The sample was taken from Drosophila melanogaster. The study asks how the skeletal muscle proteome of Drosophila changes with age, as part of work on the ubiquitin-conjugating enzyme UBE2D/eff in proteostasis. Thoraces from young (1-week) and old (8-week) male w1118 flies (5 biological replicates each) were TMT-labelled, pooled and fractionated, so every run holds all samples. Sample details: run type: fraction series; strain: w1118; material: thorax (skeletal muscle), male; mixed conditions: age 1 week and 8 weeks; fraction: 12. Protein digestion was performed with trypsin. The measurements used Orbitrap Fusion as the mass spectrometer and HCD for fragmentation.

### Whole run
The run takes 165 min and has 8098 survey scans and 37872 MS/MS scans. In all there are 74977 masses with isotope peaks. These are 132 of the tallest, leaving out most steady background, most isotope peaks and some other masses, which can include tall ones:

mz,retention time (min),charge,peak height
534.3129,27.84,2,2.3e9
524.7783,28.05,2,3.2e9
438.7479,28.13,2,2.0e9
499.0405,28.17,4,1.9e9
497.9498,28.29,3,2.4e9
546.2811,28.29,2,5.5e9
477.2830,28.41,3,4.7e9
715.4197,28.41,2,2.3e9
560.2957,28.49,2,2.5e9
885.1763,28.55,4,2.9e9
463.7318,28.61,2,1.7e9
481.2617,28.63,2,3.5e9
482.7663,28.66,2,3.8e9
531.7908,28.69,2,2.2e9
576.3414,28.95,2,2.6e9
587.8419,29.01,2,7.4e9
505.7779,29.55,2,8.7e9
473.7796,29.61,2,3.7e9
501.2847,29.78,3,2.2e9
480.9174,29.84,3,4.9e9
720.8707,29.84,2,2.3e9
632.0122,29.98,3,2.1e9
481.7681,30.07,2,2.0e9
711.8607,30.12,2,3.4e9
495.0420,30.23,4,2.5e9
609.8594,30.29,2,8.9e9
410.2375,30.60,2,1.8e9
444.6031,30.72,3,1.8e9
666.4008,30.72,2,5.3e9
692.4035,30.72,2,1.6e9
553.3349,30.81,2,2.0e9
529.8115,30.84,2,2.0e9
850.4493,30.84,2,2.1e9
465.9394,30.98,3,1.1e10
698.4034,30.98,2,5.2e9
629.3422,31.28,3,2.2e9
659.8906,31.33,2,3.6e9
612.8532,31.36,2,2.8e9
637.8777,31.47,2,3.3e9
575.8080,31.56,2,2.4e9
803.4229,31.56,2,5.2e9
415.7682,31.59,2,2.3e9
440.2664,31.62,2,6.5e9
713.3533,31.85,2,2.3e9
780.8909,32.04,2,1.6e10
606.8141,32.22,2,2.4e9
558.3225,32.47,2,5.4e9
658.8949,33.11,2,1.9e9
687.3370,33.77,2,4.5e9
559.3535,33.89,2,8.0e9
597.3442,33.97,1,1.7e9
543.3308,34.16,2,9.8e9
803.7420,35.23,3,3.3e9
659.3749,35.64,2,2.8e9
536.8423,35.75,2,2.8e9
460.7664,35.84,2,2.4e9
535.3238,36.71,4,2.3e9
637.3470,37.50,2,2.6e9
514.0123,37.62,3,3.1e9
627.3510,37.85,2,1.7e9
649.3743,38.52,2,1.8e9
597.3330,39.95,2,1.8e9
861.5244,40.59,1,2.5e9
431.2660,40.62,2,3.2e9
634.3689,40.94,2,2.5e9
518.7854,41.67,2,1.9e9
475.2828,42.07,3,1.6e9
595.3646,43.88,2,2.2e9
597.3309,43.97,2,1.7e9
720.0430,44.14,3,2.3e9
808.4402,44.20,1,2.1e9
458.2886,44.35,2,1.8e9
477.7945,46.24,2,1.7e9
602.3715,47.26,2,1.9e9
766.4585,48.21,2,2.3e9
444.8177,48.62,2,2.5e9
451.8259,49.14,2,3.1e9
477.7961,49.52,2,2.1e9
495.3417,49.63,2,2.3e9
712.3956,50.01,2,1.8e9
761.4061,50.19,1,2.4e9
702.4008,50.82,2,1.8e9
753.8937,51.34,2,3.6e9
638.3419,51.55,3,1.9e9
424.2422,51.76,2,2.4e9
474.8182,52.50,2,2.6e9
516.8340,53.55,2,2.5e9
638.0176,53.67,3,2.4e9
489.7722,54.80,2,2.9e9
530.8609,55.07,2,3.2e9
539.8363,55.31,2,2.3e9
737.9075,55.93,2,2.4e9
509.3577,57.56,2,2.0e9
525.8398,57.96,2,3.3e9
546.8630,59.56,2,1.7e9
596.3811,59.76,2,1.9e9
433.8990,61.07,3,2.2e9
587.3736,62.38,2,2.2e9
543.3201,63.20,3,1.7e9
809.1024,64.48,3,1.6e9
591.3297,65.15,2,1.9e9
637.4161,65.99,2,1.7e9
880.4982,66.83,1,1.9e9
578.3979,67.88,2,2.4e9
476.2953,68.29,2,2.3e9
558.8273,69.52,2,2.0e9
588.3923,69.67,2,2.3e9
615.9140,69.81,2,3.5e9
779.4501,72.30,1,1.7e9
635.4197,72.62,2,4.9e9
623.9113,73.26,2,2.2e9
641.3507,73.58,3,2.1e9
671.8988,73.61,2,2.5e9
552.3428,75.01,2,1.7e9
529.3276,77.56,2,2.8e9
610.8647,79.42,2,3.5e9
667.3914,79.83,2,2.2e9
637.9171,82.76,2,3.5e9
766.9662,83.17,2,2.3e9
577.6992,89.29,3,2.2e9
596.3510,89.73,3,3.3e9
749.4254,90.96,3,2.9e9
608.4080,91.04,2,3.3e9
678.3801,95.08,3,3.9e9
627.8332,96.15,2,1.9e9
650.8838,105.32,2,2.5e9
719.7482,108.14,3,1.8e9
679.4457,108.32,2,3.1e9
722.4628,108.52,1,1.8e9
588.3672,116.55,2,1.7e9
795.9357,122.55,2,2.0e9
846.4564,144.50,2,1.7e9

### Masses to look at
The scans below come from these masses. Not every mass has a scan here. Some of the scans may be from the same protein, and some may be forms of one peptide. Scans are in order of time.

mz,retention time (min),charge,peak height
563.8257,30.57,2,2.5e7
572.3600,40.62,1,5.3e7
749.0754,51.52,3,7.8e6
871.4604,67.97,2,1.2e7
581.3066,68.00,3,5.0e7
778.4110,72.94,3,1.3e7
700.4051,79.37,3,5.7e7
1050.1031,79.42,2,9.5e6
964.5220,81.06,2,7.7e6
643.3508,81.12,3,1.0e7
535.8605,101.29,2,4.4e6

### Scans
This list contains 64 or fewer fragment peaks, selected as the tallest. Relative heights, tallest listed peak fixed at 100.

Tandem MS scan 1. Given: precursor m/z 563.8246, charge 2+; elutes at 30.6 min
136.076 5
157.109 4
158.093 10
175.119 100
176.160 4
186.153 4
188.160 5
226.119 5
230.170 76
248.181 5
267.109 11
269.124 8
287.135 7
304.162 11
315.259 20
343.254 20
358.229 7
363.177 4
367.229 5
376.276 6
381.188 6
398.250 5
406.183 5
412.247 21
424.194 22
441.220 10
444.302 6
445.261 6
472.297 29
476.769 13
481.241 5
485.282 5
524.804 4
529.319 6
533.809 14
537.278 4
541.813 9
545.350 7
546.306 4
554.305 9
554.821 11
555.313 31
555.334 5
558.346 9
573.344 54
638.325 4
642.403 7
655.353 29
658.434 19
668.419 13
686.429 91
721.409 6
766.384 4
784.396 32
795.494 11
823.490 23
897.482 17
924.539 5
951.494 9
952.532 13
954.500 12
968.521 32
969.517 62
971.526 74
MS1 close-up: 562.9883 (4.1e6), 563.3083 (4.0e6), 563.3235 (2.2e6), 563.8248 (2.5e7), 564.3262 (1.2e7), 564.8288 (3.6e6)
Fragment ions: 175.119 = y1 +R; 304.162 = y2 +E; 441.220 = y3 +H; 554.305 = y4 +L; 655.353 = y5 +T; 784.396 = y6 +E; 343.254 = b1 +[TMT6plex]-I; 472.297 = b2 +E; 573.344 = b3 +T; 686.429 = b4 +L; 823.490 = b5 +H; 412.247 = b5++; 952.532 = b6 +E; 476.769 = b6++; 157.109 = y1-H2O; 158.093 = y1-NH3; 287.135 = y2-NH3; 424.194 = y3-NH3; 537.278 = y4-NH3; 638.325 = y5-NH3; 766.384 = y6-H2O; 555.334 = b3-H2O; 668.419 = b4-H2O; 315.259 = a1; 444.302 = a2; 545.350 = a3; 658.434 = a4; 795.494 = a5; 924.539 = a6; 554.821 = prec-H2O++; 555.313 = prec-NH3++; 267.109 = internal HE; 481.241 = internal ETLH; 230.170 = whole tag
Peptide: [TMT6plex]-IETLHER
Estimated confidence: near certain, 99%

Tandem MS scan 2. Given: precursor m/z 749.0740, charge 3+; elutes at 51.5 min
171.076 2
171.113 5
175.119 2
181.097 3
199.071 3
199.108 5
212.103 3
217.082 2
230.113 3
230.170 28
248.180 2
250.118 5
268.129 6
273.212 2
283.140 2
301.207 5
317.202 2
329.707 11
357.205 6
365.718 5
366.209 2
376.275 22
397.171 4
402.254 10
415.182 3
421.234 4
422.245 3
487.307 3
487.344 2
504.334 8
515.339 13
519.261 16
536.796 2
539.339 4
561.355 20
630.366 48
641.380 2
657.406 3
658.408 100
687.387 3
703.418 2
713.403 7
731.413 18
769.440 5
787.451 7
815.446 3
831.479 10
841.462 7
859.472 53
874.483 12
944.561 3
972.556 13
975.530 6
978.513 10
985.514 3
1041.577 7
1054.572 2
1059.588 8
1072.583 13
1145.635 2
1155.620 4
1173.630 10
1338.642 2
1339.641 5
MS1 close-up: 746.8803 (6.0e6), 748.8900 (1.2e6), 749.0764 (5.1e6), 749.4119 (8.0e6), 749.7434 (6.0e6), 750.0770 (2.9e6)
Fragment ions: 376.275 = y1 +K[TMT6plex]; 504.334 = y2 +Q; 561.355 = y3 +G; 658.408 = y4 +P; 329.707 = y4++; 787.451 = y5 +E; 874.483 = y6 +S; 975.530 = y7 +T; 1072.583 = y8 +P; 536.796 = y8++; 301.207 = b1 +[TMT6plex]-A; 402.254 = b2 +T; 515.339 = b3 +L; 630.366 = b4 +D; 731.413 = b5 +T; 859.472 = b6 +Q; 972.556 = b7 +I; 1059.588 = b8 +S; 1173.630 = b9 +N; 487.307 = y2-NH3; 641.380 = y4-NH3; 769.440 = y5-H2O; 1054.572 = y8-H2O; 713.403 = b5-H2O; 841.462 = b6-H2O; 1041.577 = b8-H2O; 1155.620 = b9-H2O; 273.212 = a1; 487.344 = a3; 703.418 = a5; 831.479 = a6; 944.561 = a7; 1145.635 = a9; 171.113 = internal PT-CO; 181.097 = internal PT-H2O; 199.071 = internal DT-H2O; 199.108 = internal PT; 212.103 = internal NP; 217.082 = internal DT; 230.113 = internal TQ; 283.140 = internal PGQ; 415.182 = internal PTSE; 230.170 = whole tag
Peptide: [TMT6plex]-ATLDTQISNPTSEPGQK[TMT6plex]
Estimated confidence: near certain, 99%

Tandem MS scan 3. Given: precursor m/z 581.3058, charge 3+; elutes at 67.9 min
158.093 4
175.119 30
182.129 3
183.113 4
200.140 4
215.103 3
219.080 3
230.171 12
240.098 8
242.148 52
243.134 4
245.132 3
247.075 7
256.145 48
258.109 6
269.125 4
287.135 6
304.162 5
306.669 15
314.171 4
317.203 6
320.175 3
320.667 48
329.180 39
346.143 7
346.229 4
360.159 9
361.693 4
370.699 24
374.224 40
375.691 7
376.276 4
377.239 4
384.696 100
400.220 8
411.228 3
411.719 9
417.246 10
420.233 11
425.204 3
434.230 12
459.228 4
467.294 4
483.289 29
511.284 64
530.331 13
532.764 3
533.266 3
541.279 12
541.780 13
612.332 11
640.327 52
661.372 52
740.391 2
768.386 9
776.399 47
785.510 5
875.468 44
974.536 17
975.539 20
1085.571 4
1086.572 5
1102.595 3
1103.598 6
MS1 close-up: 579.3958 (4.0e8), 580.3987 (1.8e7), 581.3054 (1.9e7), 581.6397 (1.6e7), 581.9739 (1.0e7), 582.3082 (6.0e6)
Fragment ions: 175.119 = y1 +R; 304.162 = y2 +E; 417.246 = y3 +L; 530.331 = y4 +L; 661.372 = y5 +M; 776.399 = y6 +D; 875.468 = y7 +V; 974.536 = y8 +V; 1102.595 = y9 +Q; 317.203 = b1 +[TMT6plex]-S; 374.224 = b2 +G; 511.284 = b3 +H; 256.145 = b3++; 640.327 = b4 +E; 320.667 = b4++; 768.386 = b5 +Q; 384.696 = b5++; 434.230 = b6++ +V; 541.279 = b8++ +VD; 158.093 = y1-NH3; 287.135 = y2-NH3; 400.220 = y3-NH3; 1085.571 = y9-NH3; 375.691 = b5-H2O++; 532.764 = b8-NH3++; 346.229 = a2; 483.289 = a3; 612.332 = a4; 740.391 = a5; 215.103 = internal VD; 219.080 = internal DM-CO; 240.098 = internal EQ-H2O; 243.134 = internal LE; 245.132 = internal ML; 247.075 = internal DM; 258.109 = internal EQ; 314.171 = internal VVD; 346.143 = internal VDM; 360.159 = internal DML; 459.228 = internal VDML; 230.171 = whole tag; 533.266 = b8-NH3++ iso1; 541.780 = b8++ iso1; 975.539 = y8 iso1; 1086.572 = y9-NH3 iso1
Peptide: [TMT6plex]-SGHEQVVDMLLER
Estimated confidence: near certain, 99%

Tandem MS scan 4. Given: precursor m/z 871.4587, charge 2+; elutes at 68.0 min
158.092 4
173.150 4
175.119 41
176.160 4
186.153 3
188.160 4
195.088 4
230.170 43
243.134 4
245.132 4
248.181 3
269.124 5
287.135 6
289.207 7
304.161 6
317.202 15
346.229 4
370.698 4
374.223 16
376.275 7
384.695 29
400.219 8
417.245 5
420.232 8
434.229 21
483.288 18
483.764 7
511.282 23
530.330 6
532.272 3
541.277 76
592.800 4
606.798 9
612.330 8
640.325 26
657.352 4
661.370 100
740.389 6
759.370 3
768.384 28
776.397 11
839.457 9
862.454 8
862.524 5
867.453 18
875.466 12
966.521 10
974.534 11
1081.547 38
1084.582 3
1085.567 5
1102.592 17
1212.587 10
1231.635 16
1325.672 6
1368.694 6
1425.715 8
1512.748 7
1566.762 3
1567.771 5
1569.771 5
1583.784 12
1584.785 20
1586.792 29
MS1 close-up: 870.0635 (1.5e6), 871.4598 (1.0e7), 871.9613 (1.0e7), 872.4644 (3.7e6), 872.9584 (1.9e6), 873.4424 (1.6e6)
Same neutral mass as scan 3, in a different charge state and at about the same time. Shared peaks include scan 3's y2, y3, y4, y5, y6, y7, y8 and y9.
Fragment ions: 175.119 = y1 +R; 304.161 = y2 +E; 417.245 = y3 +L; 530.330 = y4 +L; 661.370 = y5 +M; 776.397 = y6 +D; 875.466 = y7 +V; 974.534 = y8 +V; 1102.592 = y9 +Q; 1231.635 = y10 +E; 1368.694 = y11 +H; 1425.715 = y12 +G; 317.202 = b1 +[TMT6plex]-S; 374.223 = b2 +G; 511.282 = b3 +H; 640.325 = b4 +E; 768.384 = b5 +Q; 867.453 = b6 +V; 434.229 = b6++; 966.521 = b7 +V; 483.764 = b7++; 1081.547 = b8 +D; 541.277 = b8++; 1212.587 = b9 +M; 606.798 = b9++; 1325.672 = b10 +L; 158.092 = y1-NH3; 287.135 = y2-NH3; 400.219 = y3-NH3; 759.370 = y6-NH3; 1084.582 = y9-H2O; 1085.567 = y9-NH3; 532.272 = b8-H2O++; 289.207 = a1; 346.229 = a2; 483.288 = a3; 612.330 = a4; 740.389 = a5; 839.457 = a6; 862.454 = prec-H2O++; 195.088 = internal GH; 243.134 = internal LE; 245.132 = internal ML; 230.170 = whole tag
Peptide: [TMT6plex]-SGHEQVVDMLLER
Estimated confidence: near certain, 99%

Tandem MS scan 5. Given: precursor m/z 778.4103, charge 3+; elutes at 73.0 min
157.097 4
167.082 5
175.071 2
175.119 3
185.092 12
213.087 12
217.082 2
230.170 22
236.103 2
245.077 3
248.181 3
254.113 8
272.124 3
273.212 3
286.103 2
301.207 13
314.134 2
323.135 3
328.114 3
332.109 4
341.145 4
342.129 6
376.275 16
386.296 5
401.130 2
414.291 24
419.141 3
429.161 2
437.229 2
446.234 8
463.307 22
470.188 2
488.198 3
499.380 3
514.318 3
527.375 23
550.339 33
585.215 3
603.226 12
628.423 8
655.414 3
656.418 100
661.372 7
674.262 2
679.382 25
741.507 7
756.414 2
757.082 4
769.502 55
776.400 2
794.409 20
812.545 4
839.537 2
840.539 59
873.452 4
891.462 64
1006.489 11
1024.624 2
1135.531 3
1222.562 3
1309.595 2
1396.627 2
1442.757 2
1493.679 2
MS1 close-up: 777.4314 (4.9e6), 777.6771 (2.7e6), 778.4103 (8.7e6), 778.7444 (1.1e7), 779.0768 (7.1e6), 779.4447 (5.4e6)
Fragment ions: 376.275 = y1 +K[TMT6plex]; 463.307 = y2 +S; 550.339 = y3 +S; 679.382 = y4 +E; 794.409 = y5 +D; 891.462 = y6 +P; 446.234 = y6++; 1006.489 = y7 +D; 1135.531 = y8 +E; 1222.562 = y9 +S; 1309.595 = y10 +S; 1396.627 = y11 +S; 1493.679 = y12 +P; 301.207 = b1 +[TMT6plex]-A; 414.291 = b2 +I; 527.375 = b3 +I; 656.418 = b4 +E; 769.502 = b5 +I; 840.539 = b6 +A; 1024.624 = b8 +PS; 1442.757 = b12; 661.372 = y4-H2O; 776.400 = y5-H2O; 873.452 = y6-H2O; 437.229 = y6-H2O++; 273.212 = a1; 386.296 = a2; 499.380 = a3; 628.423 = a4; 741.507 = a5; 812.545 = a6; 157.097 = internal PS-CO; 167.082 = internal PS-H2O; 175.071 = internal SS; 185.092 = internal PS; 213.087 = internal DP; 217.082 = internal SE; 245.077 = internal ED; 254.113 = internal PSS-H2O; 272.124 = internal PSS; 328.114 = internal DPD; 332.109 = internal SED; 342.129 = internal EDP; 419.141 = internal SSED; 429.161 = internal SEDP; 488.198 = internal PSSSE; 603.226 = internal PSSSED; 230.170 = whole tag
Peptide: [TMT6plex]-AIIEIAPSSSEDPDESSK[TMT6plex]
Estimated confidence: near certain, 99%

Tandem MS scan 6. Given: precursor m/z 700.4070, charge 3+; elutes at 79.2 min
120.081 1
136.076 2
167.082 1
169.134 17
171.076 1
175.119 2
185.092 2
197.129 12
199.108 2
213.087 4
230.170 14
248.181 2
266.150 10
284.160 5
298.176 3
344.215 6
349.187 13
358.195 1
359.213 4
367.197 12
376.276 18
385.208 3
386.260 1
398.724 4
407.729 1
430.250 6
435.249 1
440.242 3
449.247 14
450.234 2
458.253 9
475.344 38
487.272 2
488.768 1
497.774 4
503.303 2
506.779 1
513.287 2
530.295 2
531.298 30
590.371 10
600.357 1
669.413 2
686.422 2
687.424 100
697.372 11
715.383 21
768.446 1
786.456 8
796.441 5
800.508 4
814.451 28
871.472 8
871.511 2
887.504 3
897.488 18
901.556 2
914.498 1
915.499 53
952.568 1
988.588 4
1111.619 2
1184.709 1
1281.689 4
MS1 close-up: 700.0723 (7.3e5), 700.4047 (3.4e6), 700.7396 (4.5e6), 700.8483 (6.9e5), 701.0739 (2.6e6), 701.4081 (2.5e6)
Fragment ions: 376.276 = y1 +K[TMT6plex]; 475.344 = y2 +V; 590.371 = y3 +D; 687.424 = y4 +P; 344.215 = y4++; 800.508 = y5 +I; 901.556 = y6 +T; 988.588 = y7 +S; 1184.709 = y9 +PV; 359.213 = b1 +[TMT6plex]-E; 430.250 = b2 +A; 531.298 = b3 +T; 715.383 = b5 +PS; 814.451 = b6 +V; 915.499 = b7 +T; 1111.619 = b9 +PV; 669.413 = y4-H2O; 513.287 = b3-H2O; 697.372 = b5-H2O; 796.441 = b6-H2O; 897.488 = b7-H2O; 1281.689 = b11-H2O; 503.303 = a3; 786.456 = a6; 887.504 = a7; 167.082 = internal PS-H2O; 169.134 = internal PV-CO; 185.092 = internal PS; 197.129 = internal PV; 199.108 = internal TP; 213.087 = internal PD; 266.150 = internal PSV-H2O; 284.160 = internal PSV; 298.176 = internal VTP; 385.208 = internal TPSV; 230.170 = whole tag
Peptide: [TMT6plex]-EATPSVTPVSTIPDVK[TMT6plex]
Estimated confidence: near certain, 99%

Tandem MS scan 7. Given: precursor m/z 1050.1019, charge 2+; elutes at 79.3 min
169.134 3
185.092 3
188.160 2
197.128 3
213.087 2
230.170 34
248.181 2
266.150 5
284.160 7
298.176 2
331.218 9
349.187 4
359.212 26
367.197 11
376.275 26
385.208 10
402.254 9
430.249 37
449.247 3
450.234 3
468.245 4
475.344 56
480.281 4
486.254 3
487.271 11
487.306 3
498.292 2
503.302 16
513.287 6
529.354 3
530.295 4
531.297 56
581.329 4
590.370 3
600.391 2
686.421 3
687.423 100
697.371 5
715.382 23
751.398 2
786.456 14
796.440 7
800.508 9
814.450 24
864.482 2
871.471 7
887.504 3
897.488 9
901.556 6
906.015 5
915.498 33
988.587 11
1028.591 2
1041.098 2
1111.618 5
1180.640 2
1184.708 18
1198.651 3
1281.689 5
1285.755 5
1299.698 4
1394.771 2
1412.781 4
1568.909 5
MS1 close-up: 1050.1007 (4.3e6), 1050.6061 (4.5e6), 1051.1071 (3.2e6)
Same neutral mass as scan 6, in a different charge state and at about the same time. The peaks in common include scan 6's y1, y2, y3, y4, y5, y6, y7 and y9.
Fragment ions: 376.275 = y1 +K[TMT6plex]; 475.344 = y2 +V; 590.370 = y3 +D; 687.423 = y4 +P; 800.508 = y5 +I; 901.556 = y6 +T; 988.587 = y7 +S; 1184.708 = y9 +PV; 1285.755 = y10 +T; 1568.909 = y13 +PSV; 359.212 = b1 +[TMT6plex]-E; 430.249 = b2 +A; 531.297 = b3 +T; 715.382 = b5 +PS; 814.450 = b6 +V; 915.498 = b7 +T; 1111.618 = b9 +PV; 1198.651 = b10 +S; 1299.698 = b11 +T; 1412.781 = b12 +I; 513.287 = b3-H2O; 697.371 = b5-H2O; 796.440 = b6-H2O; 897.488 = b7-H2O; 1180.640 = b10-H2O; 1281.689 = b11-H2O; 1394.771 = b12-H2O; 331.218 = a1; 402.254 = a2; 503.302 = a3; 786.456 = a6; 887.504 = a7; 1041.098 = prec-H2O++; 169.134 = internal PV-CO; 185.092 = internal PS; 197.128 = internal PV; 213.087 = internal PD; 266.150 = internal PSV-H2O; 284.160 = internal PSV; 298.176 = internal VTP; 385.208 = internal TPSV; 498.292 = internal PVSTI; 581.329 = internal PSVTPV; 230.170 = whole tag
Peptide: [TMT6plex]-EATPSVTPVSTIPDVK[TMT6plex]
Estimated confidence: near certain, 99%

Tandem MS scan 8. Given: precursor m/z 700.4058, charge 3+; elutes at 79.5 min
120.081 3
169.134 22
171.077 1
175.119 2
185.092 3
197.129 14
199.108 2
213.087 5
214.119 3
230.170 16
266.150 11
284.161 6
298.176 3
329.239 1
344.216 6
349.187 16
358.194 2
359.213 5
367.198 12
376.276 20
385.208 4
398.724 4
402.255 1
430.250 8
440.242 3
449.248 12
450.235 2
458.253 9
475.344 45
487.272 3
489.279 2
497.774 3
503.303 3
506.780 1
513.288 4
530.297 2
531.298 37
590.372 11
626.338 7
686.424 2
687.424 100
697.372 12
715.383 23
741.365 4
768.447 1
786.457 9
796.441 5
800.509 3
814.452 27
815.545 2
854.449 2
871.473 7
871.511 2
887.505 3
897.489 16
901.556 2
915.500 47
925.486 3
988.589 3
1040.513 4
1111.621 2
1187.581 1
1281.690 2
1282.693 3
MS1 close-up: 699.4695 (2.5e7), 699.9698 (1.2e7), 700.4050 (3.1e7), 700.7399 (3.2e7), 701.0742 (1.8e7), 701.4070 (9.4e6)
The same precursor as scan 6 and at about the same time. Shared peaks include that scan's y1, y2, y3, y4, y4++, y5, y6 and y7.
Fragment ions: 376.276 = y1 +K[TMT6plex]; 475.344 = y2 +V; 590.372 = y3 +D; 687.424 = y4 +P; 344.216 = y4++; 800.509 = y5 +I; 901.556 = y6 +T; 988.589 = y7 +S; 359.213 = b1 +[TMT6plex]-E; 430.250 = b2 +A; 531.298 = b3 +T; 715.383 = b5 +PS; 814.452 = b6 +V; 915.500 = b7 +T; 1111.621 = b9 +PV; 513.288 = b3-H2O; 697.372 = b5-H2O; 796.441 = b6-H2O; 897.489 = b7-H2O; 1281.690 = b11-H2O; 402.255 = a2; 503.303 = a3; 786.457 = a6; 887.505 = a7; 169.134 = internal PV-CO; 185.092 = internal PS; 197.129 = internal PV; 199.108 = internal TP; 213.087 = internal PD; 266.150 = internal PSV-H2O; 284.161 = internal PSV; 298.176 = internal VTP; 385.208 = internal TPSV; 230.170 = whole tag; 1282.693 = b11-H2O iso1
Peptide: [TMT6plex]-EATPSVTPVSTIPDVK[TMT6plex]
Estimated confidence: near certain, 99%

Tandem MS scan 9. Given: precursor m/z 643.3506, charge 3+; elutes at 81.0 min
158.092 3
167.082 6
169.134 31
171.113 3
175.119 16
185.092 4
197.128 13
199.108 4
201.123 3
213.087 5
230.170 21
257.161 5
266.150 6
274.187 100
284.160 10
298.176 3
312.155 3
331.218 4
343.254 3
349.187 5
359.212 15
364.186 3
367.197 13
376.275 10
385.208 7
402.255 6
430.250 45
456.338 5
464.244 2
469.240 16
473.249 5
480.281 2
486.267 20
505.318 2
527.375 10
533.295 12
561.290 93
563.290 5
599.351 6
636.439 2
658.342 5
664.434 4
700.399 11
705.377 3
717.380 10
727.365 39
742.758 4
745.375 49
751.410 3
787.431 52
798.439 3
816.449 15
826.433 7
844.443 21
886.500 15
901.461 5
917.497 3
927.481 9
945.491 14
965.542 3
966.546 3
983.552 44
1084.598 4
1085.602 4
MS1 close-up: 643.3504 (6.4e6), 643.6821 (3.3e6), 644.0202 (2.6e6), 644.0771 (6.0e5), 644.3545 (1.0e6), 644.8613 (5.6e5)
Fragment ions: 175.119 = y1 +R; 274.187 = y2 +V; 486.267 = y4 +PD; 599.351 = y5 +I; 700.399 = y6 +T; 787.431 = y7 +S; 886.500 = y8 +V; 983.552 = y9 +P; 1084.598 = y10 +T; 359.212 = b1 +[TMT6plex]-E; 430.250 = b2 +A; 561.290 = b3 +M; 658.342 = b4 +P; 745.375 = b5 +S; 844.443 = b6 +V; 945.491 = b7 +T; 158.092 = y1-NH3; 257.161 = y2-NH3; 469.240 = y4-NH3; 965.542 = y9-H2O; 727.365 = b5-H2O; 826.433 = b6-H2O; 927.481 = b7-H2O; 331.218 = a1; 402.255 = a2; 533.295 = a3; 717.380 = a5; 816.449 = a6; 917.497 = a7; 167.082 = internal PS-H2O; 169.134 = internal PV-CO; 171.113 = internal TP-CO; 185.092 = internal PS; 197.128 = internal PV; 199.108 = internal TP; 201.123 = internal VT; 213.087 = internal PD; 266.150 = internal PSV-H2O; 284.160 = internal PSV; 298.176 = internal VTP; 312.155 = internal PDV; 385.208 = internal PSVT; 230.170 = whole tag; 966.546 = y9-H2O iso1; 1085.602 = y10 iso1
Peptide: [TMT6plex]-EAMPSVTPVSTIPDVR
Estimated confidence: near certain, 99%

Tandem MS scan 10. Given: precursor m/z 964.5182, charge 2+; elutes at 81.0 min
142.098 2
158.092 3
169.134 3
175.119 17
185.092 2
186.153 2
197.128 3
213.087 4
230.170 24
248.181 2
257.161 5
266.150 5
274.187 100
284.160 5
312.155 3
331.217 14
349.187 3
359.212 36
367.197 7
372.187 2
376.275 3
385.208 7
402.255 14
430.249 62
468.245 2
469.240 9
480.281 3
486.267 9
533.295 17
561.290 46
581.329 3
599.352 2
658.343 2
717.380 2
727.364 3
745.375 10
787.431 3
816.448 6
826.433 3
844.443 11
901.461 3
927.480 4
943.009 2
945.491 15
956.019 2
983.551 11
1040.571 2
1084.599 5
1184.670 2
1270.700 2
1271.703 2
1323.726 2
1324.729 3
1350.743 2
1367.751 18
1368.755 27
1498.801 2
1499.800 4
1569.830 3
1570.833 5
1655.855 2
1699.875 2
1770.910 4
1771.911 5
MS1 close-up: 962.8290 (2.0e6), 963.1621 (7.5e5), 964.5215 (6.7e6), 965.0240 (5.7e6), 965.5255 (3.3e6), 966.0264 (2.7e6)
The same neutral mass as scan 9, at another charge and at about the same time. Shared peaks include scan 9's b7, y1, y2, y4, y5, y7, y9 and y10.
Fragment ions: 175.119 = y1 +R; 274.187 = y2 +V; 486.267 = y4 +PD; 599.352 = y5 +I; 787.431 = y7 +ST; 983.551 = y9 +PV; 1084.599 = y10 +T; 1270.700 = y12 +SV; 1367.751 = y13 +P; 1498.801 = y14 +M; 1569.830 = y15 +A; 359.212 = b1 +[TMT6plex]-E; 430.249 = b2 +A; 561.290 = b3 +M; 658.343 = b4 +P; 745.375 = b5 +S; 844.443 = b6 +V; 945.491 = b7 +T; 158.092 = y1-NH3; 257.161 = y2-NH3; 372.187 = y3-NH3; 469.240 = y4-NH3; 727.364 = b5-H2O; 826.433 = b6-H2O; 927.480 = b7-H2O; 331.217 = a1; 402.255 = a2; 533.295 = a3; 717.380 = a5; 816.448 = a6; 169.134 = internal PV-CO; 185.092 = internal PS; 197.128 = internal PV; 213.087 = internal PD; 266.150 = internal PSV-H2O; 284.160 = internal PSV; 312.155 = internal PDV; 385.208 = internal PSVT; 581.329 = internal PSVTPV; 230.170 = whole tag; 1271.703 = y12 iso1; 1368.755 = y13 iso1
Peptide: [TMT6plex]-EAMPSVTPVSTIPDVR
Estimated confidence: near certain, 99%

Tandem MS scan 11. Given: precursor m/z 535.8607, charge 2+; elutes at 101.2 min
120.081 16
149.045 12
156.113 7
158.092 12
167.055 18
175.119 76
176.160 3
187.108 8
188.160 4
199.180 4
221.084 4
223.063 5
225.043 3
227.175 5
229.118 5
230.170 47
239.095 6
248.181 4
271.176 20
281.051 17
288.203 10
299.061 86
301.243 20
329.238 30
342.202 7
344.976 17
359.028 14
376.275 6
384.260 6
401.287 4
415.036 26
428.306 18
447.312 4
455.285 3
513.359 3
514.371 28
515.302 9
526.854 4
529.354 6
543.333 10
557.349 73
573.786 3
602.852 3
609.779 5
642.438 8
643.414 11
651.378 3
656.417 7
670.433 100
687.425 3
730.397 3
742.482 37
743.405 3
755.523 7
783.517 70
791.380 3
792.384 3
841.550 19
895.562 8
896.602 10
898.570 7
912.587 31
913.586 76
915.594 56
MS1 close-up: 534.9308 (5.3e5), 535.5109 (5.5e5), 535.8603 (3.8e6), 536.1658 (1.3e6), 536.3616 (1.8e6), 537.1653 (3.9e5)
Fragment ions: 175.119 = y1 +R; 288.203 = y2 +L; 401.287 = y3 +L; 514.371 = y4 +L; 643.414 = y5 +E; 742.482 = y6 +V; 329.238 = b1 +[TMT6plex]-V; 428.306 = b2 +V; 557.349 = b3 +E; 670.433 = b4 +L; 783.517 = b5 +L; 896.602 = b6 +L; 158.092 = y1-NH3; 271.176 = y2-NH3; 384.260 = y3-NH3; 301.243 = a1; 529.354 = a3; 642.438 = a4; 755.523 = a5; 526.854 = prec-H2O++; 199.180 = internal LL-CO; 227.175 = internal LL; 229.118 = internal VE; 342.202 = internal VEL; 455.285 = internal VELL; 230.170 = whole tag
Peptide: [TMT6plex]-VVELLLR
Estimated confidence: near certain, 99%

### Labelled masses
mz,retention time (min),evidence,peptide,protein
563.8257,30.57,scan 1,[TMT6plex]-IETLHER,a variant or close relative of Ank2
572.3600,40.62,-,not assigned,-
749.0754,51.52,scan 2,[TMT6plex]-ATLDTQISNPTSEPGQK[TMT6plex],Ank2
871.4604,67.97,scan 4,[TMT6plex]-SGHEQVVDMLLER,Ank2
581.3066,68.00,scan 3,[TMT6plex]-SGHEQVVDMLLER,Ank2
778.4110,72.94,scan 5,[TMT6plex]-AIIEIAPSSSEDPDESSK[TMT6plex],Ank2
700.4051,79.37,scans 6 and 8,[TMT6plex]-EATPSVTPVSTIPDVK[TMT6plex],Ank2
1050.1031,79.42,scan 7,[TMT6plex]-EATPSVTPVSTIPDVK[TMT6plex],Ank2
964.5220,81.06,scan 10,[TMT6plex]-EAMPSVTPVSTIPDVR,Ank2
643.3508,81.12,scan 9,[TMT6plex]-EAMPSVTPVSTIPDVR,Ank2
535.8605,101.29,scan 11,[TMT6plex]-VVELLLR,Ank2

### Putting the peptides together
- Scans 1, 2, 3, 4, 5, 6, 7, 8, 9, 10 and 11: 7 peptides of Ankyrin 2, isoform U (Ank2, M9MRX4) or of its close relatives.